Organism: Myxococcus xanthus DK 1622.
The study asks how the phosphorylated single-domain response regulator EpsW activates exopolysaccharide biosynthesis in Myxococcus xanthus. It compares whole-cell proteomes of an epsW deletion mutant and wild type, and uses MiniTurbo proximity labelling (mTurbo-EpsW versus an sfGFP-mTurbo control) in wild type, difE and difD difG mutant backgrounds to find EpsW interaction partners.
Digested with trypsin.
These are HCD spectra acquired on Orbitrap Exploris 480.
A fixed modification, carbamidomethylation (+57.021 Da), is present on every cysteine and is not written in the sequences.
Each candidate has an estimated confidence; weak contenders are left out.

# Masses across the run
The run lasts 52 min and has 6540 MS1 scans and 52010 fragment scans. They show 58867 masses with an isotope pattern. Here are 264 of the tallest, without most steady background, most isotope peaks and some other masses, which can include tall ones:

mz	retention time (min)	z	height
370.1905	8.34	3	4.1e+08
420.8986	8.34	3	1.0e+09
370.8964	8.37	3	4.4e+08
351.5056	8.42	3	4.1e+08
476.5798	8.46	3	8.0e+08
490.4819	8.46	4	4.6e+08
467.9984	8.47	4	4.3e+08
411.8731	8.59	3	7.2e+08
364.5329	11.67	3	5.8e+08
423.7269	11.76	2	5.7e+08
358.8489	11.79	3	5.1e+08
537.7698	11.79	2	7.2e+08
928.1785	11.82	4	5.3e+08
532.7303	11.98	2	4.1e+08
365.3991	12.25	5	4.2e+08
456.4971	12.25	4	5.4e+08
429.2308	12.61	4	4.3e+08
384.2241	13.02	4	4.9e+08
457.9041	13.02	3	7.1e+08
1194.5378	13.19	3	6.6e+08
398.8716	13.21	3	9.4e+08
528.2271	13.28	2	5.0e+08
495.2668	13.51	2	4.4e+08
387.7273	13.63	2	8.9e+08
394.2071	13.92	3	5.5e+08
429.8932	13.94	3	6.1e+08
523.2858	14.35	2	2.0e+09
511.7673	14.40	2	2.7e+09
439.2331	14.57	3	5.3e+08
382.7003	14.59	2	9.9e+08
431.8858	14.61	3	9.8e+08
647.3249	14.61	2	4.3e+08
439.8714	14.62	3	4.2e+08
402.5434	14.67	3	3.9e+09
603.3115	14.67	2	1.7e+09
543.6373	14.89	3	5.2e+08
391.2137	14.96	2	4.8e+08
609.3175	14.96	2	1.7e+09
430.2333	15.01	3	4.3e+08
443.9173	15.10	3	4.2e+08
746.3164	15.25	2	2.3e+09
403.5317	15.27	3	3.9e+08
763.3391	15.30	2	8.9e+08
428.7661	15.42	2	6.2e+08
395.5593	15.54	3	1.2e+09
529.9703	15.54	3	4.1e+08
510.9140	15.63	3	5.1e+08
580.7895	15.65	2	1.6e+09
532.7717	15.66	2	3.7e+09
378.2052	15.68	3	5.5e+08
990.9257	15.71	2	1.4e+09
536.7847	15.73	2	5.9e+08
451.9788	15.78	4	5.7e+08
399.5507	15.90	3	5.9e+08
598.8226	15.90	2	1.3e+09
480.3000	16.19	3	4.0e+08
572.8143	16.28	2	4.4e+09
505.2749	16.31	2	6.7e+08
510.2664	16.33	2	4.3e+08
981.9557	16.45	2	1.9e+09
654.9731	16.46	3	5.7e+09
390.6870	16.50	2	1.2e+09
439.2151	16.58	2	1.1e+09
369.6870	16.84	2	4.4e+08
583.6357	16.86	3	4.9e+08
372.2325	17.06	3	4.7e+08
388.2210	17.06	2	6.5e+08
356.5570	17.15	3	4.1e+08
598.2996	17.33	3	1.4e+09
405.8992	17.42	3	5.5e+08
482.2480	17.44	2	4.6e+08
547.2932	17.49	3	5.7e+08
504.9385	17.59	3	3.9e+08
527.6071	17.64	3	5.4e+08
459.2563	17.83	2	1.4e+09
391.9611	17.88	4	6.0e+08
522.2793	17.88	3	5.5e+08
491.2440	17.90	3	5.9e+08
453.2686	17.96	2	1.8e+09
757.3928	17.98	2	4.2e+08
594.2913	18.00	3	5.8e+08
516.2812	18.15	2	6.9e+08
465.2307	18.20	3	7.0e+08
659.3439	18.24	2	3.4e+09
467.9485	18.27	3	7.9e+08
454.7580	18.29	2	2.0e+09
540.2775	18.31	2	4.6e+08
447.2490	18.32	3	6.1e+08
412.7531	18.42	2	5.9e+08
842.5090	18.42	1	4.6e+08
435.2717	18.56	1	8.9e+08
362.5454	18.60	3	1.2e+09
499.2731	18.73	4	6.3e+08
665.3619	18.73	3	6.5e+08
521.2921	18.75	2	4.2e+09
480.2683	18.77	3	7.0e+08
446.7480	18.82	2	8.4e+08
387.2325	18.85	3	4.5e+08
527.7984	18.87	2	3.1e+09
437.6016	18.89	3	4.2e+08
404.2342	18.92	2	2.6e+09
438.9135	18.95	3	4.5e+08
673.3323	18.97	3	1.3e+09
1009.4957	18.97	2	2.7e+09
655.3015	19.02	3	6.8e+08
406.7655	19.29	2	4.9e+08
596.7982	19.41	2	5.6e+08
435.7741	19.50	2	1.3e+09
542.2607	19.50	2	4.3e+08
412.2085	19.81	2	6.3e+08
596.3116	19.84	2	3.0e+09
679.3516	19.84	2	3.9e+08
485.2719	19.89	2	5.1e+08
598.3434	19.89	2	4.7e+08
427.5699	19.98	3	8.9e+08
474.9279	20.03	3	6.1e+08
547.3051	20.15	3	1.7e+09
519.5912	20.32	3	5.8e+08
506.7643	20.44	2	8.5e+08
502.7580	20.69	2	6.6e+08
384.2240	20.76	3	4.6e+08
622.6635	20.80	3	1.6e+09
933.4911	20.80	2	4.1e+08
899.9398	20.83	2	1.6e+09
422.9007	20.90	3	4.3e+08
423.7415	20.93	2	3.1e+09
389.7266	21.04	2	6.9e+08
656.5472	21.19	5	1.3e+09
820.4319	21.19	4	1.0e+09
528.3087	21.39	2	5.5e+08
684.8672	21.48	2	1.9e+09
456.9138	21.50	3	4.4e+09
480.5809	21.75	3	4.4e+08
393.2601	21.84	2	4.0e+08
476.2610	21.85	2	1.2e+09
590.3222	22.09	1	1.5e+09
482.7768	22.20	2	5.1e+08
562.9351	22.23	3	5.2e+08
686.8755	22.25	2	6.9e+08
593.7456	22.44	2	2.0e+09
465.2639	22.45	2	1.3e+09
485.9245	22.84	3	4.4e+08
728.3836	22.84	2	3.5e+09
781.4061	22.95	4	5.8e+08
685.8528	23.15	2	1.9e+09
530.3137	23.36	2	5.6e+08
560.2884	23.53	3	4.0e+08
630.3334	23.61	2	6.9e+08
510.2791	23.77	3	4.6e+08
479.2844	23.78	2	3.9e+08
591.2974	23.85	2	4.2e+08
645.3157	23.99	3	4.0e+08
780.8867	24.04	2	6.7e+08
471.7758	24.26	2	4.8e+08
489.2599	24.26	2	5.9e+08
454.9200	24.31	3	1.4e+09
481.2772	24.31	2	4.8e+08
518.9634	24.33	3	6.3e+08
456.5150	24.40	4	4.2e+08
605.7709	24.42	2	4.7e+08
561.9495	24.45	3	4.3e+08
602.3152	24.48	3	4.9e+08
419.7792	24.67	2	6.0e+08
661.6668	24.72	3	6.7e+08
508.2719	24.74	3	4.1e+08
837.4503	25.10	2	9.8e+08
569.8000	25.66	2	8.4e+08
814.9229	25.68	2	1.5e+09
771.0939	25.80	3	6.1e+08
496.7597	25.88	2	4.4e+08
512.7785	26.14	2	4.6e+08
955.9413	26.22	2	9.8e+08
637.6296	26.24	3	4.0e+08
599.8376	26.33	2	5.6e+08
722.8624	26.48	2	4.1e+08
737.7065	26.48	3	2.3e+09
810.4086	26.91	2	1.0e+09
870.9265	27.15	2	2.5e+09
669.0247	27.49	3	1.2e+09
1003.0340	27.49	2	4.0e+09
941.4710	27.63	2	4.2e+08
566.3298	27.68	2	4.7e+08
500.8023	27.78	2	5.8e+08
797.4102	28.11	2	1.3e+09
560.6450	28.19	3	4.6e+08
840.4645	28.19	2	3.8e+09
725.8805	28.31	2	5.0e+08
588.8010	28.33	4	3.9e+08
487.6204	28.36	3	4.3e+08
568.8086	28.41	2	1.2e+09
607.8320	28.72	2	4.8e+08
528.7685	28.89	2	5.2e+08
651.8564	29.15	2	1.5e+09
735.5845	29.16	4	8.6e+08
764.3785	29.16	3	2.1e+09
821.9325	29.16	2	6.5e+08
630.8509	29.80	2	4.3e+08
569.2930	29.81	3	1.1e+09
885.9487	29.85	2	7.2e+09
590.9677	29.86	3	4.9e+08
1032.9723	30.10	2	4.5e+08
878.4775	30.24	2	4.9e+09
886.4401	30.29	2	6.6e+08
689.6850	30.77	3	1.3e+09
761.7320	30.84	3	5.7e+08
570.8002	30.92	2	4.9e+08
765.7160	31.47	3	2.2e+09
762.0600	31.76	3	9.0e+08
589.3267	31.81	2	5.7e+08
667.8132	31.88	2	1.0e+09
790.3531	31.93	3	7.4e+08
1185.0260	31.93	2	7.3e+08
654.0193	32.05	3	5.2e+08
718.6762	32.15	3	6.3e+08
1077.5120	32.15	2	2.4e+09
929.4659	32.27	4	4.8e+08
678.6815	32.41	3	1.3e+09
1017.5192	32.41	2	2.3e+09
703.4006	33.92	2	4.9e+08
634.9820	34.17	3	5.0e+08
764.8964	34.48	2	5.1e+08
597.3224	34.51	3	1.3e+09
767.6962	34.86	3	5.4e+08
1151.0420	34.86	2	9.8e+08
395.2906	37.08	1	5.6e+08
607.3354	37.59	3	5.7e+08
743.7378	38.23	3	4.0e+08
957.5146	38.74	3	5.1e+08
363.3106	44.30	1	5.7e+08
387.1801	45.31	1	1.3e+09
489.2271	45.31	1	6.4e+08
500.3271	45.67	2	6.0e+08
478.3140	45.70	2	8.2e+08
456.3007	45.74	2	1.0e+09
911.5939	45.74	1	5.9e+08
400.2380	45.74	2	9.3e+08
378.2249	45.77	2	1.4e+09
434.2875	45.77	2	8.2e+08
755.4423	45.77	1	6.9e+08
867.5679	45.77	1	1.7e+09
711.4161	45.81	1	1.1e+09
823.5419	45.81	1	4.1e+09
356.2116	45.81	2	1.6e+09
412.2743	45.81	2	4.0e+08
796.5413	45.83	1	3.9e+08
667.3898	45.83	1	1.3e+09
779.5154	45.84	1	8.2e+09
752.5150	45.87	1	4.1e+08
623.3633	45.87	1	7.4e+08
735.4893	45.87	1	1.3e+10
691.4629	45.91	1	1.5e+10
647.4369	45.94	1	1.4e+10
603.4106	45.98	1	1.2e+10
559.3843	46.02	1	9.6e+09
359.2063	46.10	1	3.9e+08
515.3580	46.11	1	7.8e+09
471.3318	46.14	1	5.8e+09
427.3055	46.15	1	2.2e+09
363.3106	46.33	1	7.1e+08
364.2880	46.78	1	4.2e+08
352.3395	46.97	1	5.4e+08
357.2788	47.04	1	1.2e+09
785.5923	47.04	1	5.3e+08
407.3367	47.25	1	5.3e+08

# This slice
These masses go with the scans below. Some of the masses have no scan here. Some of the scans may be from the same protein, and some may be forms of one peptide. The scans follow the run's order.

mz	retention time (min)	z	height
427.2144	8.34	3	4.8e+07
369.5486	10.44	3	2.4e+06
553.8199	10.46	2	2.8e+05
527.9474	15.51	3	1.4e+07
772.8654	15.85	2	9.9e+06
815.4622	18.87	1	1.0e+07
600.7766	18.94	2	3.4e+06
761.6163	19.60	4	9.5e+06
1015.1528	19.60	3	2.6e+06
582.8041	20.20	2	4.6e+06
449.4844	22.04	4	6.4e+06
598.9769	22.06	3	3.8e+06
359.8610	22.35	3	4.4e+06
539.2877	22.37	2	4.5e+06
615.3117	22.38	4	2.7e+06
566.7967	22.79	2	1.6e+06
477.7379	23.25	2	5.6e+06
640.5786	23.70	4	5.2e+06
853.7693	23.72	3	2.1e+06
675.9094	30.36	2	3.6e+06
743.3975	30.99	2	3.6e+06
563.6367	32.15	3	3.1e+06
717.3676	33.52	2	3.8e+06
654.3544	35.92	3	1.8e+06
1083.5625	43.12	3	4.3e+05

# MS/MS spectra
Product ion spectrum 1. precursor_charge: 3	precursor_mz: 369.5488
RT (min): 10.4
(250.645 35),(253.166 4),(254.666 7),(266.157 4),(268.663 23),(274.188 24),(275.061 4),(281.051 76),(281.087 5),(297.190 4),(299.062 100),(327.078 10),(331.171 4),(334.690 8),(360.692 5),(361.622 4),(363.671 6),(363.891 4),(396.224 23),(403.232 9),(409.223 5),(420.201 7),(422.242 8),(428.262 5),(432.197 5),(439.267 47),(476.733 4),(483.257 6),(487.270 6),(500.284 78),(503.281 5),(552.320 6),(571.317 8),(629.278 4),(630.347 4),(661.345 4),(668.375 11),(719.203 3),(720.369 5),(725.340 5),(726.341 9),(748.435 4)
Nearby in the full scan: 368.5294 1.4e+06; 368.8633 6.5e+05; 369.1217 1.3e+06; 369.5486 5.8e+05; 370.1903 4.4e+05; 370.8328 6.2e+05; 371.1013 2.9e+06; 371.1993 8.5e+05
Suggested sequence: AKAPAPAPEVR (very high)
Peak annotations: {"y(4)++": 250.645, "b(3)-H2O": 253.166, "b(6)++": 268.663, "y(2)": 274.188, "internal-KAP": 297.190, "y(6)++": 334.690, "y(3)": 403.232, "b(5)-NH3": 422.242, "b(5)": 439.267, "y(4)-NH3": 483.257, "y(4)": 500.284, "y(5)": 571.317, "y(6)": 668.375}

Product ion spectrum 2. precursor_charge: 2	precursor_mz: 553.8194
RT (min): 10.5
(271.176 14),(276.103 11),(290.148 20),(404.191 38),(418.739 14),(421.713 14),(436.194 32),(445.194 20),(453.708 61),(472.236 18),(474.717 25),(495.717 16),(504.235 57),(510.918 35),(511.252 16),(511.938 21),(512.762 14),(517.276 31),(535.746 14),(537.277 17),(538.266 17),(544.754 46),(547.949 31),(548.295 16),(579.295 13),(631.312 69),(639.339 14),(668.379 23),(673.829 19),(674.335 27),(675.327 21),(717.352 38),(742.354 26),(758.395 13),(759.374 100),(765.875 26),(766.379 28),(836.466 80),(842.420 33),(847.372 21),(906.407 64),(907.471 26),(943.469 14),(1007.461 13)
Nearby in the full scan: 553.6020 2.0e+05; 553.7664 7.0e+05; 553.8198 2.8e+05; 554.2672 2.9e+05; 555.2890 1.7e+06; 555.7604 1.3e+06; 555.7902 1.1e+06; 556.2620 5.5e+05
Suggested sequence: AKAPAPAPEVR (low)
Peak annotations: {"b(3)": 271.176, "y(8)++": 418.739, "y(6)": 668.379, "y(8)": 836.466}
Likely co-fragmented peptide: VTM[Oxidation]QNLNDR (2+), giving y(2) 290.148, y(3) 404.191, y(4) 517.276, y(5) 631.312, y(6) 759.374, y(7) 906.407, y(8) 1007.461

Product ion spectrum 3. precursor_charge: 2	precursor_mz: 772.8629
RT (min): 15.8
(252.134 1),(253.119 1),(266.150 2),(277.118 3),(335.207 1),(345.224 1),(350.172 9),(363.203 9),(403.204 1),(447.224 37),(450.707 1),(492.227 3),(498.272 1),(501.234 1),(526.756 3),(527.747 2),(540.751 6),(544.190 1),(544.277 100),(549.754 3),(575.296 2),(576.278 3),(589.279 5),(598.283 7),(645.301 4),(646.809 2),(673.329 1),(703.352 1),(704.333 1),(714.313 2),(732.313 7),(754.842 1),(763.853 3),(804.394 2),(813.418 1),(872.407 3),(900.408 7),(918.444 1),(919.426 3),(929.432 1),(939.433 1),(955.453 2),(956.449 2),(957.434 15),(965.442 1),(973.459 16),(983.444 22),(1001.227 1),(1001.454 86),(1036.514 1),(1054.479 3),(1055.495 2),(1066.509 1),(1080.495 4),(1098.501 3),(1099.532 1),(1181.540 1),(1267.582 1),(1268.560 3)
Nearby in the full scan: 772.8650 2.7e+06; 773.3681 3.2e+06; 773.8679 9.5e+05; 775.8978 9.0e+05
Suggested sequence: ERETESPATPPPAY (high)
Peak annotations: {"y(2)": 253.119, "internal-PPA": 266.150, "y(3)": 350.172, "internal-PPPA": 363.203, "y(4)": 447.224, "b(8)++": 450.707, "b(9)-H2O++": 492.227, "b(9)++": 501.234, "b(10)-H2O++": 540.751, "y(5)": 544.277, "b(10)++": 549.754, "b(11)-H2O++": 589.279, "b(11)++": 598.283, "b(12)++": 646.809, "b(13)-H2O++": 673.329, "b(6)-H2O": 714.313, "b(6)": 732.313, "precursor-H2O++": 763.853, "y(8)": 813.418, "a(8)": 872.407, "b(8)": 900.408, "a(9)": 973.459, "b(9)-H2O": 983.444, "b(9)": 1001.454, "b(10)-H2O": 1080.495, "b(10)": 1098.501}

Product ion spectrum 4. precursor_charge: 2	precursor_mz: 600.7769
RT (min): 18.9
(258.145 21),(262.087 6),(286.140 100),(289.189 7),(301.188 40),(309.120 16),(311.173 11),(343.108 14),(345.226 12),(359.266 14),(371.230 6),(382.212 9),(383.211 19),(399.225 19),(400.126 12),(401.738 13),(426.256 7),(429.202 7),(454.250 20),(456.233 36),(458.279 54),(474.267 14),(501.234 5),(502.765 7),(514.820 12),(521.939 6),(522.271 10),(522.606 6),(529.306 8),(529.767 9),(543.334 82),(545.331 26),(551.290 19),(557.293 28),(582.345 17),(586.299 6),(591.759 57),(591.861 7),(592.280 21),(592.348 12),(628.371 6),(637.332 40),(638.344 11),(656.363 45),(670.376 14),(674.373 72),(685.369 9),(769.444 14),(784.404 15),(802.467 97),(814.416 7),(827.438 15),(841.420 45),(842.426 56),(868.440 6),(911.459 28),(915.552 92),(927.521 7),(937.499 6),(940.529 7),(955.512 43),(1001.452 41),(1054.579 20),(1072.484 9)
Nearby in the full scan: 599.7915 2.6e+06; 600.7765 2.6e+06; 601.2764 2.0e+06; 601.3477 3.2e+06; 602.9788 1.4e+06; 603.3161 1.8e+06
Suggested sequence: QACGFYEVAR (high)
Peak annotations: {"b(3)-NH3": 343.108, "y(3)": 345.226, "b(4)-NH3": 400.126, "y(4)": 474.267, "y(8)++": 501.234, "y(5)": 637.332, "y(6)": 784.404, "y(7)": 841.420, "y(8)": 1001.452, "y(9)": 1072.484}

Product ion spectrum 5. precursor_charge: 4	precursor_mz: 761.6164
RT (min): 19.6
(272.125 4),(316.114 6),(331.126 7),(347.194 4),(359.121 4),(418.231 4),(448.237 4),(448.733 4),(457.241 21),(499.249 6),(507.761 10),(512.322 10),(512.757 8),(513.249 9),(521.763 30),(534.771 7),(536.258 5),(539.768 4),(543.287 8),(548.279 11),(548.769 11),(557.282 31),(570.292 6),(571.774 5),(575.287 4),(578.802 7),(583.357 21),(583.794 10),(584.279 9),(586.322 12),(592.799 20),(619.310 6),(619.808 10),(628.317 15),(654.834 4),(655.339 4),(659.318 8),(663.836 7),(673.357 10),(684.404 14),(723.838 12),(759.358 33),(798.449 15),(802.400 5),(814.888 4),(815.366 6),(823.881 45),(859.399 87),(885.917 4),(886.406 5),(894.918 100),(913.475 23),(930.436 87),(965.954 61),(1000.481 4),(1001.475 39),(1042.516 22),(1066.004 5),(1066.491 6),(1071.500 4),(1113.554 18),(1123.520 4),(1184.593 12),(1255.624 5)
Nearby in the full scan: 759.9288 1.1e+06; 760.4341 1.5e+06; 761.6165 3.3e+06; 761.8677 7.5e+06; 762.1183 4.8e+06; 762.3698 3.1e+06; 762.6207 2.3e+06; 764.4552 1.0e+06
Suggested sequence: LRELATNDEAAAAAEAEERETESPAAEAK (very high)
Peak annotations: {"internal-EAA": 272.125, "internal-DEA": 316.114, "internal-TND": 331.126, "y(3)": 347.194, "internal-NDE": 359.121, "y(4)": 418.231, "b(8)-H2O++": 448.237, "b(8)-NH3++": 448.733, "b(8)++": 457.241, "b(4)": 512.322, "b(9)-H2O++": 512.757, "b(9)-NH3++": 513.249, "b(9)++": 521.763, "b(10)-H2O++": 548.279, "b(10)-NH3++": 548.769, "b(10)++": 557.282, "b(5)": 583.357, "b(11)-H2O++": 583.794, "y(6)": 586.322, "b(11)++": 592.799, "b(12)-H2O++": 619.310, "b(12)-NH3++": 619.808, "b(12)++": 628.317, "b(13)-H2O++": 654.834, "y(7)-H2O": 655.339, "y(12)++": 659.318, "b(13)++": 663.836, "y(7)": 673.357, "b(6)": 684.404, "y(13)++": 723.838, "y(14)++": 759.358, "b(7)": 798.449, "y(8)": 802.400, "y(15)-NH3++": 815.366, "y(15)++": 823.881, "y(16)++": 859.399, "y(17)-H2O++": 885.917, "y(17)++": 894.918, "b(8)": 913.475, "y(18)++": 930.436, "y(19)++": 965.954, "y(20)++": 1001.475, "b(9)": 1042.516, "y(21)++": 1066.004, "b(10)": 1113.554, "y(22)++": 1123.520, "b(11)": 1184.593, "b(12)": 1255.624}

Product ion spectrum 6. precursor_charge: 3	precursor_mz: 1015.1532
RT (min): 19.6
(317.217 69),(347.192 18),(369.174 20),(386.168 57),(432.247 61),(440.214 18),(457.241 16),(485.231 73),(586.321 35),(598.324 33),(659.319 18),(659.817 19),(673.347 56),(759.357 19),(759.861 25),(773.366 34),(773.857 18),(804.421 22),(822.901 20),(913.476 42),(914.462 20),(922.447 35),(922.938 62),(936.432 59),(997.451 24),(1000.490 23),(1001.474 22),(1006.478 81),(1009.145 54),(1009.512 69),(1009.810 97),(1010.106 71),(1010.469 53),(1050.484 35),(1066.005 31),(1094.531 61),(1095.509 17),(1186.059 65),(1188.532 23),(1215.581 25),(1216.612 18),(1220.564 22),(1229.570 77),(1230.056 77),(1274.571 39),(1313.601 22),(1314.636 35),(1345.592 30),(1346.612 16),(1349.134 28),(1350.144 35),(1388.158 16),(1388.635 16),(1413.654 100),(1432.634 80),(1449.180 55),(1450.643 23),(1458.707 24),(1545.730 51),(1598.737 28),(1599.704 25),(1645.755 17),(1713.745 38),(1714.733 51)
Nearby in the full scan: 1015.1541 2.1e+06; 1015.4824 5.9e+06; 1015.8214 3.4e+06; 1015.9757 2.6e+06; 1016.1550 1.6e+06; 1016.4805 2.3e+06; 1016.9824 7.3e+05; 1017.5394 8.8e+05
The same neutral mass as scan 5, at another charge and at about the same time. The peaks in common include that scan's b(8)++, y(3), y(6), y(7), y(12)++, y(14)++, y(20)++ and y(21)++.
Suggested sequence: LRELATNDEAAAAAEAEERETESPAAEAK (high)
Peak annotations: {"y(3)": 347.192, "internal-PAAE": 369.174, "internal-PAAEA": 440.214, "b(8)++": 457.241, "y(6)": 586.321, "y(12)++": 659.319, "y(12)++ iso1": 659.817, "y(7)": 673.347, "y(14)++": 759.357, "y(14)++ iso1": 759.861, "b(8)": 913.476, "y(20)++": 1001.474, "b(19)++": 1006.478, "precursor-H2O+++": 1009.145, "y(21)++": 1066.005, "b(22)++": 1186.059, "b(23)-H2O++": 1220.564, "b(23)++": 1229.570, "b(25)++": 1313.601, "b(26)++": 1349.134, "b(27)++": 1413.654, "b(28)++": 1449.180}

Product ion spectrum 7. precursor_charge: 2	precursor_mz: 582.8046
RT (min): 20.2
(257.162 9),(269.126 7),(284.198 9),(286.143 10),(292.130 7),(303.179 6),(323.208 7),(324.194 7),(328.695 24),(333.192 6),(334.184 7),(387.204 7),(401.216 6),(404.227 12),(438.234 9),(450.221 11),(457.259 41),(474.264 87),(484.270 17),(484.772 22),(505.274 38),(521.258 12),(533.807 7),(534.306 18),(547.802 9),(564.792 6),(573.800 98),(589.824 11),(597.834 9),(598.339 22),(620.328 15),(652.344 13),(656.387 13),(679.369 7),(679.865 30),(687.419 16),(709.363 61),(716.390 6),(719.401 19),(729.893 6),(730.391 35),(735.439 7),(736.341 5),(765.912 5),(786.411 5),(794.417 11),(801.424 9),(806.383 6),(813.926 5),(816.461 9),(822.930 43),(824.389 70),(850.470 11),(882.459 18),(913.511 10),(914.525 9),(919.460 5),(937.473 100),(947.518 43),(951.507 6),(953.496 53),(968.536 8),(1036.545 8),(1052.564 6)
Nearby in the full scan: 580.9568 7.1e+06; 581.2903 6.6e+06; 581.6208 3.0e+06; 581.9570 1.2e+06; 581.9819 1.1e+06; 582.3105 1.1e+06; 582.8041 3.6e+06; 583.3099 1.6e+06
Suggested sequence: QVLDGFTTQR (very high)
Peak annotations: {"internal-LDG": 286.143, "y(2)": 303.179, "b(3)-H2O": 323.208, "b(3)-NH3": 324.194, "y(3)-NH3": 387.204, "y(3)": 404.227, "b(4)-H2O": 438.234, "y(4)": 505.274, "precursor-H2O++": 573.800, "y(5)": 652.344, "y(6)": 709.363, "y(7)-H2O": 806.383, "y(7)": 824.389, "y(8)-H2O": 919.460, "y(8)": 937.473, "y(9)": 1036.545}

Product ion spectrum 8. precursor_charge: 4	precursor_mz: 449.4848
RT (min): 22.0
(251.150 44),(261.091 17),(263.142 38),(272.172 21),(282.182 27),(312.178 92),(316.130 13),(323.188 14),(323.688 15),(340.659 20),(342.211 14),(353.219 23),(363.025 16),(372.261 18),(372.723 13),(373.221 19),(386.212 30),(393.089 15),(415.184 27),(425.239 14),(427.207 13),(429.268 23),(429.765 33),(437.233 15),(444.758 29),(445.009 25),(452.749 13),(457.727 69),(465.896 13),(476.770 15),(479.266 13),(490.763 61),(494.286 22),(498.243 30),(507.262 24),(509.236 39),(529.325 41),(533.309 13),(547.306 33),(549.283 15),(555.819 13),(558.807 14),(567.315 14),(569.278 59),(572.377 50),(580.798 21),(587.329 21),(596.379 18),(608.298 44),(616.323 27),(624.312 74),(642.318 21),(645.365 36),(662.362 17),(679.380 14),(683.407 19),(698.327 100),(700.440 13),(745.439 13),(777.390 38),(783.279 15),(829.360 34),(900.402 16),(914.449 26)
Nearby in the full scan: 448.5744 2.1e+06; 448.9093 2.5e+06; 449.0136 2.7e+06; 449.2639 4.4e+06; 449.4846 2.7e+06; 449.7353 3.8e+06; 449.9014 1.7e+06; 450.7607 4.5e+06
Suggested sequence: LTGKPVVEAAMEAADHR (very high)
Peak annotations: {"y(2)": 312.178, "y(6)-H2O++": 340.659, "y(7)++": 415.184, "internal-PVVE": 425.239, "y(3)": 427.207, "y(13)+++": 465.896, "y(4)": 498.243, "internal-PVVEAA": 567.315, "y(5)": 569.278, "b(6)": 596.379, "y(6)": 698.327, "y(7)": 829.360, "y(8)": 900.402}
Likely co-fragmented peptide: HLEEVKPFLQSIKPK (4+), giving b(2) 251.150, y(3) 372.261, b(4) 509.236, y(5) 572.377, y(6) 700.440

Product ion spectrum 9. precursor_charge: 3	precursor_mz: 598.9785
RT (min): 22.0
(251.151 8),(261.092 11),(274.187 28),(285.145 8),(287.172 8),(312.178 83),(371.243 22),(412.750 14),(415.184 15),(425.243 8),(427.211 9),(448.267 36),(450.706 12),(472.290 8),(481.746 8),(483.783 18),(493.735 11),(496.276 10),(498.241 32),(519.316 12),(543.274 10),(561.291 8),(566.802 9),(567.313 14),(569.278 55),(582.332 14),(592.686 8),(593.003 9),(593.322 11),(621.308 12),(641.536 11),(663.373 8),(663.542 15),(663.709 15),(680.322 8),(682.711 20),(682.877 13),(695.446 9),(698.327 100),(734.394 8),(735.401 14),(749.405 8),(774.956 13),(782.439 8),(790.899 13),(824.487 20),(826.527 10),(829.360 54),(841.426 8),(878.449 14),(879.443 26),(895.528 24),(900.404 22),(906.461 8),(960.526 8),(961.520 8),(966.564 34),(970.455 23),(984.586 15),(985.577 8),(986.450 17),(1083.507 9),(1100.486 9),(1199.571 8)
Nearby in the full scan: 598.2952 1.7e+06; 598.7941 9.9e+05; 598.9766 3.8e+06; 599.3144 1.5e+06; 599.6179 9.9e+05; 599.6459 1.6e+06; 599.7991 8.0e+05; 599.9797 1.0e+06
The same neutral mass as scan 8, in a different charge state and at about the same time. Recurring here: that scan's y(2), y(3), y(4), y(5), y(6), y(7), y(7)++ and y(8).
Suggested sequence: LTGKPVVEAAMEAADHR (very high)
Peak annotations: {"internal-ME": 261.092, "y(5)++": 285.145, "internal-TGK": 287.172, "y(2)": 312.178, "b(8)++": 412.750, "y(7)++": 415.184, "internal-PVVE": 425.243, "y(3)": 427.211, "b(9)++": 448.267, "y(8)++": 450.706, "b(10)++": 483.783, "internal-PVVEA": 496.276, "y(4)": 498.241, "internal-PVVEAA": 567.313, "y(5)": 569.278, "y(6)-H2O": 680.322, "b(7)": 695.446, "y(6)": 698.327, "y(15)++": 790.899, "b(8)": 824.487, "y(7)": 829.360, "y(16)++": 841.426, "b(9)": 895.528, "y(8)": 900.404, "b(10)": 966.564, "y(10)": 1100.486, "y(11)": 1199.571}

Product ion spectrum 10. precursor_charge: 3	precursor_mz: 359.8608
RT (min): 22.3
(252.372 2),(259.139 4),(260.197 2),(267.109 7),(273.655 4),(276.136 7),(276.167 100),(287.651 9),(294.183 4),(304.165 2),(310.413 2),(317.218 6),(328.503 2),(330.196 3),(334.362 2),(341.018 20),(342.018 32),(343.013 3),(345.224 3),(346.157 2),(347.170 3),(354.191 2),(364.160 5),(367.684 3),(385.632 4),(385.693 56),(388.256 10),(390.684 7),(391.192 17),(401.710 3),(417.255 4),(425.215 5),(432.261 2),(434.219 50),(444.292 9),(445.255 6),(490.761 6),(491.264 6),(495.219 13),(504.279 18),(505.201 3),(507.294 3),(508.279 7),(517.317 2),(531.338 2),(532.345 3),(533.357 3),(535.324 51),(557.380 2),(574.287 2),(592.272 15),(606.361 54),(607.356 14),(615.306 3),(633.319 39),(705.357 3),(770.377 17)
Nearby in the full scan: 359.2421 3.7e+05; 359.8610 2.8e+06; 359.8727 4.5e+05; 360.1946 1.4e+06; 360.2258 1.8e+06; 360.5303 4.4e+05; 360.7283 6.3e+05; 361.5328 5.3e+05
Suggested sequence: PLPHELDTR (very high)
Peak annotations: {"y(2)-NH3": 259.139, "internal-HE": 267.109, "y(2)": 276.167, "b(5)++": 287.651, "internal-PHE": 364.160, "y(6)++": 385.693, "y(3)": 391.192, "b(7)++": 401.710, "y(7)-H2O++": 425.215, "y(7)++": 434.219, "b(4)": 445.255, "y(8)++": 490.761, "y(8)++ iso1": 491.264, "internal-HELD": 495.219, "y(4)": 504.279, "internal-PHELD": 592.272, "y(5)-H2O": 615.306, "y(5)": 633.319, "y(6)": 770.377}

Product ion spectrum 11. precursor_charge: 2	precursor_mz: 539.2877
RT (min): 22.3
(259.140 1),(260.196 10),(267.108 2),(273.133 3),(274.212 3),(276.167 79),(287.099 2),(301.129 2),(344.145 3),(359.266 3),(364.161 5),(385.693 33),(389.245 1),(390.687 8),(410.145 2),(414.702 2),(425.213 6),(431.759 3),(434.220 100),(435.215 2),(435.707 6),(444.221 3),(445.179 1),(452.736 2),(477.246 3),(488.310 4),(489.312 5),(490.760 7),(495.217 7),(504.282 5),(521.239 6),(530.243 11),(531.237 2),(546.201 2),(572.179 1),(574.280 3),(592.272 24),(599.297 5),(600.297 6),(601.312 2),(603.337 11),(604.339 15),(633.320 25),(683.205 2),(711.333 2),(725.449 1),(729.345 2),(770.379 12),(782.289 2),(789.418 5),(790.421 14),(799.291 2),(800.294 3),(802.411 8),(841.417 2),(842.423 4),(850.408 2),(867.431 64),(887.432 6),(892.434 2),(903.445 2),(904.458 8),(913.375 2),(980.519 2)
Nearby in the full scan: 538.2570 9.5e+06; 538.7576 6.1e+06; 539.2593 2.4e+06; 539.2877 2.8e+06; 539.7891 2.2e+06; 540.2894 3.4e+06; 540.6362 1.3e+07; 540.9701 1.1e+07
Same neutral mass as scan 10, in a different charge state and at about the same time. Shared peaks include scan 10's y(2), y(4), y(5), y(6), y(6)++, y(7)++ and y(8)++.
Suggested sequence: PLPHELDTR (very high)
Peak annotations: {"y(2)-NH3": 259.140, "internal-HE": 267.108, "y(2)": 276.167, "internal-PHE": 364.161, "y(6)++": 385.693, "y(7)-H2O++": 425.213, "y(7)++": 434.220, "internal-LPHE": 477.246, "y(8)++": 490.760, "internal-HELD": 495.217, "y(4)": 504.282, "internal-PHELD": 592.272, "y(5)": 633.320, "y(6)": 770.379, "b(7)": 802.411, "y(7)-NH3": 850.408, "y(7)": 867.431, "y(8)": 980.519}

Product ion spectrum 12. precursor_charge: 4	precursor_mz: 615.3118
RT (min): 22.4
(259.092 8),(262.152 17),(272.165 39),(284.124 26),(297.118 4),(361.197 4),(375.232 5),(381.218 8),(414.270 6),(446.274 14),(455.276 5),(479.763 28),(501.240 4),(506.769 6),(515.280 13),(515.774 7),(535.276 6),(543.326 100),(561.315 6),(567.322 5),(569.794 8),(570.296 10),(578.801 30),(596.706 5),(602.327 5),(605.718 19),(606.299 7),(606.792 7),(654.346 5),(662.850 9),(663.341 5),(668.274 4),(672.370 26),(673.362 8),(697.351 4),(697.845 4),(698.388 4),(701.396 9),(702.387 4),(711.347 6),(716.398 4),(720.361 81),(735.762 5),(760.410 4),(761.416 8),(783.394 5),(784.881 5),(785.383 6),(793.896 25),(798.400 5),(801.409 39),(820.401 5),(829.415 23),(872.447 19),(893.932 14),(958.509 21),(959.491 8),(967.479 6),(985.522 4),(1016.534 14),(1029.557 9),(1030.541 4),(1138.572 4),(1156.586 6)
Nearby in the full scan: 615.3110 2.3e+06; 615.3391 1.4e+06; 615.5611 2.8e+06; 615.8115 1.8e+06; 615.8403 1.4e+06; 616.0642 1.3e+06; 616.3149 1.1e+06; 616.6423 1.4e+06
Suggested sequence: KRAPTEDTLGSPADFAEEPALSR (very high)
Peak annotations: {"internal-EE": 259.092, "y(2)": 262.152, "y(5)++": 272.165, "internal-PAD": 284.124, "y(3)": 375.232, "y(4)": 446.274, "b(9)++": 506.769, "b(10)++": 535.276, "y(5)": 543.326, "b(11)-H2O++": 569.794, "b(11)-NH3++": 570.296, "b(11)++": 578.801, "y(6)-H2O": 654.346, "b(13)++": 662.850, "y(6)": 672.370, "b(14)-H2O++": 711.347, "b(14)++": 720.361, "y(7)-H2O": 783.394, "b(15)-H2O++": 784.881, "b(15)-NH3++": 785.383, "b(15)++": 793.896, "b(7)": 798.400, "y(7)": 801.409, "b(16)-H2O++": 820.401, "b(16)++": 829.415, "y(8)": 872.447, "b(17)++": 893.932, "b(11)-H2O": 1138.572, "b(11)": 1156.586}

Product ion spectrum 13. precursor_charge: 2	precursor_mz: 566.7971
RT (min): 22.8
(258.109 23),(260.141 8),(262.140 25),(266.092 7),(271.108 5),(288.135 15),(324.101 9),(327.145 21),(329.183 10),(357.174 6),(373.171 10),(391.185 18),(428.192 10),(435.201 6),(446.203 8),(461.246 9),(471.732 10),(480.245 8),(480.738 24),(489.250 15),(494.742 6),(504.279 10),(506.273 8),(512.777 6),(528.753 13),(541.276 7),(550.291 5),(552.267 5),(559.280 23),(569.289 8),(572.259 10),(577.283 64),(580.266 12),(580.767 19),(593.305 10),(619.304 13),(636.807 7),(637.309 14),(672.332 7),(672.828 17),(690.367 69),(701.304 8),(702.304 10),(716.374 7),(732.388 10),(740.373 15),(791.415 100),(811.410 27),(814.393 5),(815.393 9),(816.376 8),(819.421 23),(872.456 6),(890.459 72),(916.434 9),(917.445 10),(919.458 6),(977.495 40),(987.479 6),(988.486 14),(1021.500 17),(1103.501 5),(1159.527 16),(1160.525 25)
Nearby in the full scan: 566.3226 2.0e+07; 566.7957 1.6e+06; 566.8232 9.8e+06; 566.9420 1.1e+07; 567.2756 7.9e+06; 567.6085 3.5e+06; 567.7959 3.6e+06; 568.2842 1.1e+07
Suggested sequence: unknown
Some peaks fit a peptide that may have been co-isolated: AEGVALGDATLEHMER (3+), giving b(3) 258.109, b(4) 357.174, y(3) 435.201, y(4) 572.259, y(5) 701.304, y(6) 814.393

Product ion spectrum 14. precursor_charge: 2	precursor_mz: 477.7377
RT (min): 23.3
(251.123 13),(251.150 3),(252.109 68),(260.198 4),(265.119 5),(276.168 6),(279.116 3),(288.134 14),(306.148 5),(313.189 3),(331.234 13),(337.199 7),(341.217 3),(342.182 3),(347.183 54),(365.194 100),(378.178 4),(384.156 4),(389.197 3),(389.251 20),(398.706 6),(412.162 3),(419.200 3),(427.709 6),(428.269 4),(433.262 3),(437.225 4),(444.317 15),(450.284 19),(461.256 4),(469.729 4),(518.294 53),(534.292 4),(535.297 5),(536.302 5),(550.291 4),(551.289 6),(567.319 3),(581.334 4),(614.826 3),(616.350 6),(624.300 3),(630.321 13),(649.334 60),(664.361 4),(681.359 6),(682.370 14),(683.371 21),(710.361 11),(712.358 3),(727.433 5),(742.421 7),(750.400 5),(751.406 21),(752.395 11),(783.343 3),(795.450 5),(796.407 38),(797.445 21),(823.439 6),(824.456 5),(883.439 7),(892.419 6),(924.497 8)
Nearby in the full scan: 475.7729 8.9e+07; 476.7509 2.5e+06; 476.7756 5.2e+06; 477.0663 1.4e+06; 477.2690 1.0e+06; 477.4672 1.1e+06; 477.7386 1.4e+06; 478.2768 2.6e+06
Suggested sequence: ASFMELTR (very high)
Peak annotations: {"y(2)": 276.168, "b(3)-H2O": 288.134, "b(3)": 306.148, "y(3)": 389.251, "y(6)++": 398.706, "y(4)": 518.294, "y(5)": 649.334, "y(6)": 796.407, "y(7)": 883.439}

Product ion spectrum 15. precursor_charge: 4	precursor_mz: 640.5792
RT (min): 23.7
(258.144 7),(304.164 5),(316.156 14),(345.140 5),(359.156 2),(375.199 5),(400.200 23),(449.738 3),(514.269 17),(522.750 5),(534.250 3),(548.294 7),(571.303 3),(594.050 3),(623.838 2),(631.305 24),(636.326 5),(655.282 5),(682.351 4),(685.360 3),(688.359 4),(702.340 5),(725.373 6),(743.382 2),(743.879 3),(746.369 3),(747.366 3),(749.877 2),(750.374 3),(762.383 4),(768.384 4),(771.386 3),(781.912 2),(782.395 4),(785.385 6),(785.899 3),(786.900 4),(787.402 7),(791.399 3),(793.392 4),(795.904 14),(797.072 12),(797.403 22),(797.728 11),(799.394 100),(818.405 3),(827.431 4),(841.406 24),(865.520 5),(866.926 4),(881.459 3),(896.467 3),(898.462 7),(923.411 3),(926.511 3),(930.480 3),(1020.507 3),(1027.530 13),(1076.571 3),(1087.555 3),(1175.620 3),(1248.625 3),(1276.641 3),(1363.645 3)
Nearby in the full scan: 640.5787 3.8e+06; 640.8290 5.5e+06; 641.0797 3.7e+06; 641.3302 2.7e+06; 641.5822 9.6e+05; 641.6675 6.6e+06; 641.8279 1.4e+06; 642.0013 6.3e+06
Suggested sequence: GLSQEAYLKAEIDDKVPAPTEER (very high)
Peak annotations: {"b(3)": 258.144, "y(2)": 304.164, "y(5)++": 316.156, "internal-SQE": 345.140, "internal-DDK": 359.156, "y(7)++": 400.200, "y(8)++": 449.738, "y(4)": 534.250, "y(10)++": 571.303, "y(5)": 631.305, "precursor-NH3++++": 636.326, "y(18)+++": 682.351, "y(12)++": 685.360, "y(6)": 702.340, "y(19)+++": 725.373, "y(13)++": 749.877, "y(13)++ iso1": 750.374, "y(14)++": 785.385, "y(21)+++": 797.072, "y(21)+++ iso1": 797.403, "y(7)": 799.394, "y(8)": 898.462, "y(19)++": 1087.555}

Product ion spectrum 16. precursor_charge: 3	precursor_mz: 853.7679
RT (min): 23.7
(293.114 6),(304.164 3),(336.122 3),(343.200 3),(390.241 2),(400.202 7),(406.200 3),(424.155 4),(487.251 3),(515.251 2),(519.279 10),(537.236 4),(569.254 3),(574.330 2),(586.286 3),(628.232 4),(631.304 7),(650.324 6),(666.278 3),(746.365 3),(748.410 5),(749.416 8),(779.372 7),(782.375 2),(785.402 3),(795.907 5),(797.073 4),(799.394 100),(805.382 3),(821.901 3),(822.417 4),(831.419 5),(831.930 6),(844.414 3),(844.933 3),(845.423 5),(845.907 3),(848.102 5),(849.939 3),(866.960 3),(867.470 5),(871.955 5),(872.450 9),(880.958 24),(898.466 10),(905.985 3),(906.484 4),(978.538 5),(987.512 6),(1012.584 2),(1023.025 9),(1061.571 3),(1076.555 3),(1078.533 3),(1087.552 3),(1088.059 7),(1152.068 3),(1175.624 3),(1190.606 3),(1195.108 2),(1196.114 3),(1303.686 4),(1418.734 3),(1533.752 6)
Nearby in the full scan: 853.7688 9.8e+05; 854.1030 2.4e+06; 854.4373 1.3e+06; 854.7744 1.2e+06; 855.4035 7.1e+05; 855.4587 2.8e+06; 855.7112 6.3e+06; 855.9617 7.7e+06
The same neutral mass as scan 15, in a different charge state and at about the same time. Recurring here: scan 15's y(2), y(5), y(7), y(7)++, y(8), y(14)++, y(19)++ and y(21)+++.
Suggested sequence: GLSQEAYLKAEIDDKVPAPTEER (very high)
Peak annotations: {"y(2)": 304.164, "internal-DKV": 343.200, "y(7)++": 400.202, "b(9)-NH3++": 487.251, "b(5)": 515.251, "b(6)-NH3": 569.254, "b(6)": 586.286, "y(5)": 631.304, "y(7)-NH3": 782.375, "y(14)++": 785.402, "y(21)+++": 797.073, "y(7)": 799.394, "b(15)-H2O++": 822.417, "b(15)++": 831.419, "b(8)-H2O": 844.414, "precursor-NH3+++": 848.102, "b(16)-H2O++": 871.955, "b(16)-NH3++": 872.450, "b(16)++": 880.958, "y(8)": 898.466, "y(16)++": 905.985, "y(16)++ iso1": 906.484, "y(17)++": 987.512, "y(18)++": 1023.025, "b(10)": 1061.571, "y(19)-H2O++": 1078.533, "y(19)++": 1087.552, "y(19)++ iso1": 1088.059, "b(11)": 1190.606, "y(21)++": 1195.108, "b(12)": 1303.686, "b(13)": 1418.734, "b(14)": 1533.752}

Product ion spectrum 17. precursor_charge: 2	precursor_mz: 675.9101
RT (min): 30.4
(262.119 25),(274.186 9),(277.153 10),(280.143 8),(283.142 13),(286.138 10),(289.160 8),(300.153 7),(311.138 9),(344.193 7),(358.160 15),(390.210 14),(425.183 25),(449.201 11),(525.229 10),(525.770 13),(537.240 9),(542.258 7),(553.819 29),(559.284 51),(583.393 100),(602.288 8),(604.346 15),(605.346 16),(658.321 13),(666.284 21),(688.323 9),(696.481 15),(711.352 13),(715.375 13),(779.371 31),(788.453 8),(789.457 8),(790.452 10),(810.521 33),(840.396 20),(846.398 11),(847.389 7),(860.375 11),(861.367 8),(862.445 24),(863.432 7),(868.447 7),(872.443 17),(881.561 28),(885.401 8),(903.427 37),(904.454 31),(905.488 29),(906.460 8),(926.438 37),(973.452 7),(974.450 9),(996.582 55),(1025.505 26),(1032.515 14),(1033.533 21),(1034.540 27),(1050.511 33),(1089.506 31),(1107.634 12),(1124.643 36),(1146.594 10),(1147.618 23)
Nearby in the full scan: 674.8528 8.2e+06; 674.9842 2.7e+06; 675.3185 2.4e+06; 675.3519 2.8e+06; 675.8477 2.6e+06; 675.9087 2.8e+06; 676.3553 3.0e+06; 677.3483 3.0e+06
Suggested sequence: LLQDANIPVLVR (very high)
Peak annotations: {"y(2)": 274.186, "y(10)-H2O++": 553.819, "y(5)": 583.393, "y(6)": 696.481, "y(7)": 810.521, "y(8)": 881.561, "y(9)": 996.582, "y(10)": 1124.643}

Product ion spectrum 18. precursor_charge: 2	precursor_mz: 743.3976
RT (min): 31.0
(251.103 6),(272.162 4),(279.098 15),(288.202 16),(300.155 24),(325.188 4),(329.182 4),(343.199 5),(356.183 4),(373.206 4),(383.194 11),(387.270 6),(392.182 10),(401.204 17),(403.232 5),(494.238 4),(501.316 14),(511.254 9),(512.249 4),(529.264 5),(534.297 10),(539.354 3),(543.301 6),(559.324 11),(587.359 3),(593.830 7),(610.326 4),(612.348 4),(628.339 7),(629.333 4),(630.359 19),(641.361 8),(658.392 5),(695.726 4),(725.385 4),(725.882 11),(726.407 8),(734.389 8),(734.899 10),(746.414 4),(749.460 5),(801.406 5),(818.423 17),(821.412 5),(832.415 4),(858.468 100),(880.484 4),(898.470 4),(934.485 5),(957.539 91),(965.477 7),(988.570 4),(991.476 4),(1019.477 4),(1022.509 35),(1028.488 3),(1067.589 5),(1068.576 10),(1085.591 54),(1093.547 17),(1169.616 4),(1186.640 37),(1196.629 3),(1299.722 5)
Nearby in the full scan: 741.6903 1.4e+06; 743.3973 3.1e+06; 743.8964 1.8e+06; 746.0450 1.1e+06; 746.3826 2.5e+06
Suggested sequence: GELTQVDLENVLR (very high)
Peak annotations: {"a(3)": 272.162, "y(2)": 288.202, "b(3)": 300.155, "internal-LTQ-H2O": 325.188, "internal-TQV": 329.182, "internal-LTQ": 343.199, "a(4)": 373.206, "b(4)-H2O": 383.194, "y(3)": 387.270, "b(4)": 401.204, "y(4)": 501.316, "b(5)-H2O": 511.254, "b(5)": 529.264, "y(9)-H2O++": 534.297, "y(9)++": 543.301, "y(10)++": 593.830, "b(6)-H2O": 610.326, "y(5)-H2O": 612.348, "b(6)": 628.339, "y(5)": 630.359, "y(11)-H2O++": 641.361, "y(6)-NH3": 726.407, "precursor-H2O++": 734.389, "precursor-NH3++": 734.899, "y(7)": 858.468, "y(8)": 957.539, "y(9)-H2O": 1067.589, "y(9)-NH3": 1068.576, "y(9)": 1085.591, "y(10)-NH3": 1169.616, "y(10)": 1186.640, "y(11)": 1299.722}

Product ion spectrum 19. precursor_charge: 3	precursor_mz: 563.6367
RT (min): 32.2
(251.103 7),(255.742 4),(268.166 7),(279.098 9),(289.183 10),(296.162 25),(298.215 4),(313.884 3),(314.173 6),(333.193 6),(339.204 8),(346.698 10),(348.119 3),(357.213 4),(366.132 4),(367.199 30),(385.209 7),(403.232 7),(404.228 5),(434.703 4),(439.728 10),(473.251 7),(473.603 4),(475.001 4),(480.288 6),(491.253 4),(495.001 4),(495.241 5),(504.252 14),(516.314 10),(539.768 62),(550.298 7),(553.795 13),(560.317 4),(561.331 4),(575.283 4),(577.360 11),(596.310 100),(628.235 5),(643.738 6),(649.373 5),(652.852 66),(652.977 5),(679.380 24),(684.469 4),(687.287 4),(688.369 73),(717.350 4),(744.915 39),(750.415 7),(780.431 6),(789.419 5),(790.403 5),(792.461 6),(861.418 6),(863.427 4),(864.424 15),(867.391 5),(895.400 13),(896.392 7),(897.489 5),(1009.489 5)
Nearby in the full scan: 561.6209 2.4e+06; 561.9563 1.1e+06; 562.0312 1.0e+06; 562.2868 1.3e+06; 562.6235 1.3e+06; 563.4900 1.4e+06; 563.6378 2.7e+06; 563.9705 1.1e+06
Suggested sequence: EALALLAEADDFRVR (very high)
Peak annotations: {"y(4)++": 289.183, "b(3)-H2O": 296.162, "internal-LAL": 298.215, "b(3)": 314.173, "y(5)++": 346.698, "a(4)": 357.213, "b(4)-H2O": 367.199, "b(4)": 385.209, "y(7)++": 439.728, "b(5)-H2O": 480.288, "y(8)-H2O++": 495.241, "y(8)++": 504.252, "y(9)++": 539.768, "y(4)": 577.360, "y(10)++": 596.310, "y(11)++": 652.852, "y(12)++": 688.369, "y(13)++": 744.915, "y(14)++": 780.431, "y(7)-NH3": 861.418}
Likely co-fragmented peptide: GMCHAAPGIIYLLDR (3+), giving y(3) 403.232, y(4) 516.314, b(6) 628.235, y(5) 679.380, y(6) 792.461

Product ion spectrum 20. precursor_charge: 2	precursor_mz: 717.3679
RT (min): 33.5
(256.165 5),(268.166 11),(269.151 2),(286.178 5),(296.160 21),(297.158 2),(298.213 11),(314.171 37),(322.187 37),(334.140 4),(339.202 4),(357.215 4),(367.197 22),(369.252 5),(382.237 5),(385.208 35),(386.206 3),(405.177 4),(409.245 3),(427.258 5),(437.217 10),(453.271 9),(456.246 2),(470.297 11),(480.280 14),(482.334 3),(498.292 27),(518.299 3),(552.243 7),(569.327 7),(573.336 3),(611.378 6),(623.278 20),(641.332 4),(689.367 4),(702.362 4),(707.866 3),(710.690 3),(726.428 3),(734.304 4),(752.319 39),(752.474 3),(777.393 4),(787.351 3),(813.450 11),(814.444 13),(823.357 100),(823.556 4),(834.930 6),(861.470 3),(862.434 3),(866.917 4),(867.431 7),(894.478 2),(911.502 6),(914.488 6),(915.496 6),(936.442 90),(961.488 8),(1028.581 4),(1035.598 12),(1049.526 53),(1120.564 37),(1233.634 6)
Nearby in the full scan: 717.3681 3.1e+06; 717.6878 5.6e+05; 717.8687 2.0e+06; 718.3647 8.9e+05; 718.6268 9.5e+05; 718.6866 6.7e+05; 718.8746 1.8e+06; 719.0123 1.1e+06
Relative to scan 19, the neutral mass is about 255.17 Da lighter. The peaks in common include that scan's b(3) and b(4). Shifted by that mass: scan 19's y(4) to 322.187 (y(2) here).
Suggested sequence: EALALLAEADDFR (very high)
Peak annotations: {"internal-ALA": 256.165, "a(3)": 286.178, "b(3)-H2O": 296.160, "internal-LAL": 298.213, "b(3)": 314.171, "y(2)": 322.187, "a(4)": 357.215, "b(4)-H2O": 367.197, "internal-ALAL": 369.252, "b(4)": 385.208, "internal-LLAE": 427.258, "y(3)": 437.217, "a(5)": 470.297, "b(5)-H2O": 480.280, "b(5)": 498.292, "y(4)": 552.243, "b(6)": 611.378, "y(5)": 623.278, "y(6)-H2O": 734.304, "y(6)": 752.319, "y(7)": 823.357, "y(8)": 936.442, "y(9)": 1049.526, "y(10)": 1120.564}

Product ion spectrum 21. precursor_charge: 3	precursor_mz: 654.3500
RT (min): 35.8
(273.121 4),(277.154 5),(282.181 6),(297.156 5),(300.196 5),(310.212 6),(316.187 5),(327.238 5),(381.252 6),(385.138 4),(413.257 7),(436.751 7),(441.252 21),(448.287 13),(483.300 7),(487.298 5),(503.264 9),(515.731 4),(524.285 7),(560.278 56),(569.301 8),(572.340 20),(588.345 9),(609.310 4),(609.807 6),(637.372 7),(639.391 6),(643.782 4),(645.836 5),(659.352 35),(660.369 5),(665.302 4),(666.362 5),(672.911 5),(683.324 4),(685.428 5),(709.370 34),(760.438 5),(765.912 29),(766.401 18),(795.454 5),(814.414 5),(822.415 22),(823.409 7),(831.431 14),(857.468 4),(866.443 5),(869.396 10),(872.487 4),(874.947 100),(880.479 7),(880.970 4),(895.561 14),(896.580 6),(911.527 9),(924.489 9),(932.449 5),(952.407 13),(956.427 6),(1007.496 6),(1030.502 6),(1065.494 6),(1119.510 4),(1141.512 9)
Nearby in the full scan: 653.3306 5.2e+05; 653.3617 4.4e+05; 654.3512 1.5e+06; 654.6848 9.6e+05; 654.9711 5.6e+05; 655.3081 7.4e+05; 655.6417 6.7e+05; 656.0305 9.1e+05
Suggested sequence: LVSMLSLTEDVEALRER (high)
Peak annotations: {"b(3)-H2O": 282.181, "b(3)": 300.196, "y(7)++": 436.751, "y(10)++": 609.310, "y(12)++": 709.370, "y(13)++": 765.912, "y(14)++": 831.431, "y(15)++": 874.947, "y(16)++": 924.489}
Likely co-fragmented peptide: NAHSATTWSGQYVGGAEAR (3+), giving y(6) 560.278, y(7) 659.352, y(8) 822.415, b(8) 869.396, b(9) 956.427, y(10) 1007.496

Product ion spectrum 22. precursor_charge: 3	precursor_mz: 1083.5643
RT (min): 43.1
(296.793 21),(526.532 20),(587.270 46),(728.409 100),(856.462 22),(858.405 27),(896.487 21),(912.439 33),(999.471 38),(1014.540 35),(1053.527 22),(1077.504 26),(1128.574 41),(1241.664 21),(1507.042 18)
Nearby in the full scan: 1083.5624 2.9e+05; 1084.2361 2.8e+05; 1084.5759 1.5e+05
Suggested sequence: ALTDGEPEVSPLGPFAVVDILNGTQPSVAAQR (high)
Peak annotations: {"b(6)": 587.270, "y(7)": 728.409, "y(8)": 856.462, "b(9)": 912.439, "b(10)": 999.471, "y(10)": 1014.540, "y(11)": 1128.574, "y(12)": 1241.664}

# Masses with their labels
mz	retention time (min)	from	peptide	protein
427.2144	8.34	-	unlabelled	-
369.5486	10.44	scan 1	AKAPAPAPEVR	Uncharacterized protein (Q1D636)
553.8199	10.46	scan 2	AKAPAPAPEVR (uncertain)	Uncharacterized protein (Q1D636), if the peptide is right
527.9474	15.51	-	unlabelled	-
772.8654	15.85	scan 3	ERETESPATPPPAY	Uncharacterized protein (Q1D1Y0)
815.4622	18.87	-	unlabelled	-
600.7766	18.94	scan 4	QACGFYEVAR	Uncharacterized protein (Q1D636)
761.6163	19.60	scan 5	LRELATNDEAAAAAEAEERETESPAAEAK	Uncharacterized protein (Q1D1Y0)
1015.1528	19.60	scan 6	LRELATNDEAAAAAEAEERETESPAAEAK	Uncharacterized protein (Q1D1Y0)
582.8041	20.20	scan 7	QVLDGFTTQR	Uncharacterized protein (Q1D636)
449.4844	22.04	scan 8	LTGKPVVEAAMEAADHR	Uncharacterized protein (Q1D636)
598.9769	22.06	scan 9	LTGKPVVEAAMEAADHR	Uncharacterized protein (Q1D636)
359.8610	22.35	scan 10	PLPHELDTR	Uncharacterized protein (Q1D1Y0)
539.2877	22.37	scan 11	PLPHELDTR	Uncharacterized protein (Q1D1Y0)
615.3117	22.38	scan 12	KRAPTEDTLGSPADFAEEPALSR	Uncharacterized protein (Q1D636)
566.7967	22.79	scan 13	unlabelled	-
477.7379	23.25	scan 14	ASFMELTR	Uncharacterized protein (Q1D636)
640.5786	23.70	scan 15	GLSQEAYLKAEIDDKVPAPTEER	Lipoprotein (Q1D2K1)
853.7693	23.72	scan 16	GLSQEAYLKAEIDDKVPAPTEER	Lipoprotein (Q1D2K1)
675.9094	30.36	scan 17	LLQDANIPVLVR	Uncharacterized protein (Q1D1Y0)
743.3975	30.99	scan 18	GELTQVDLENVLR	Uncharacterized protein (Q1D636)
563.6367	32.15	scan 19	EALALLAEADDFRVR	Uncharacterized protein (Q1D636)
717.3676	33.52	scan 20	EALALLAEADDFR	Uncharacterized protein (Q1D636)
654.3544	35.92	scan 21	LVSMLSLTEDVEALRER	Uncharacterized protein (Q1D636)
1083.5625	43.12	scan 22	ALTDGEPEVSPLGPFAVVDILNGTQPSVAAQR	Uncharacterized protein (Q1D636)

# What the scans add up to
- Scans 1, 4, 7, 8, 9, 12, 14, 18, 19, 20, 21 and 22: 11 peptides of Uncharacterized protein (MXAN_3701, Q1D636). These scans cover residues 162-229, 287-309, 327-351, 367-379, 394-403 and 423-439 of its 534 residues. Scan 2 may belong here too.
- Scans 3, 5, 6, 10, 11 and 17: 4 peptides of Uncharacterized protein (MXAN_5190, Q1D1Y0). These scans cover residues 39-47, 67-78 and 118-160 of its 160 residues.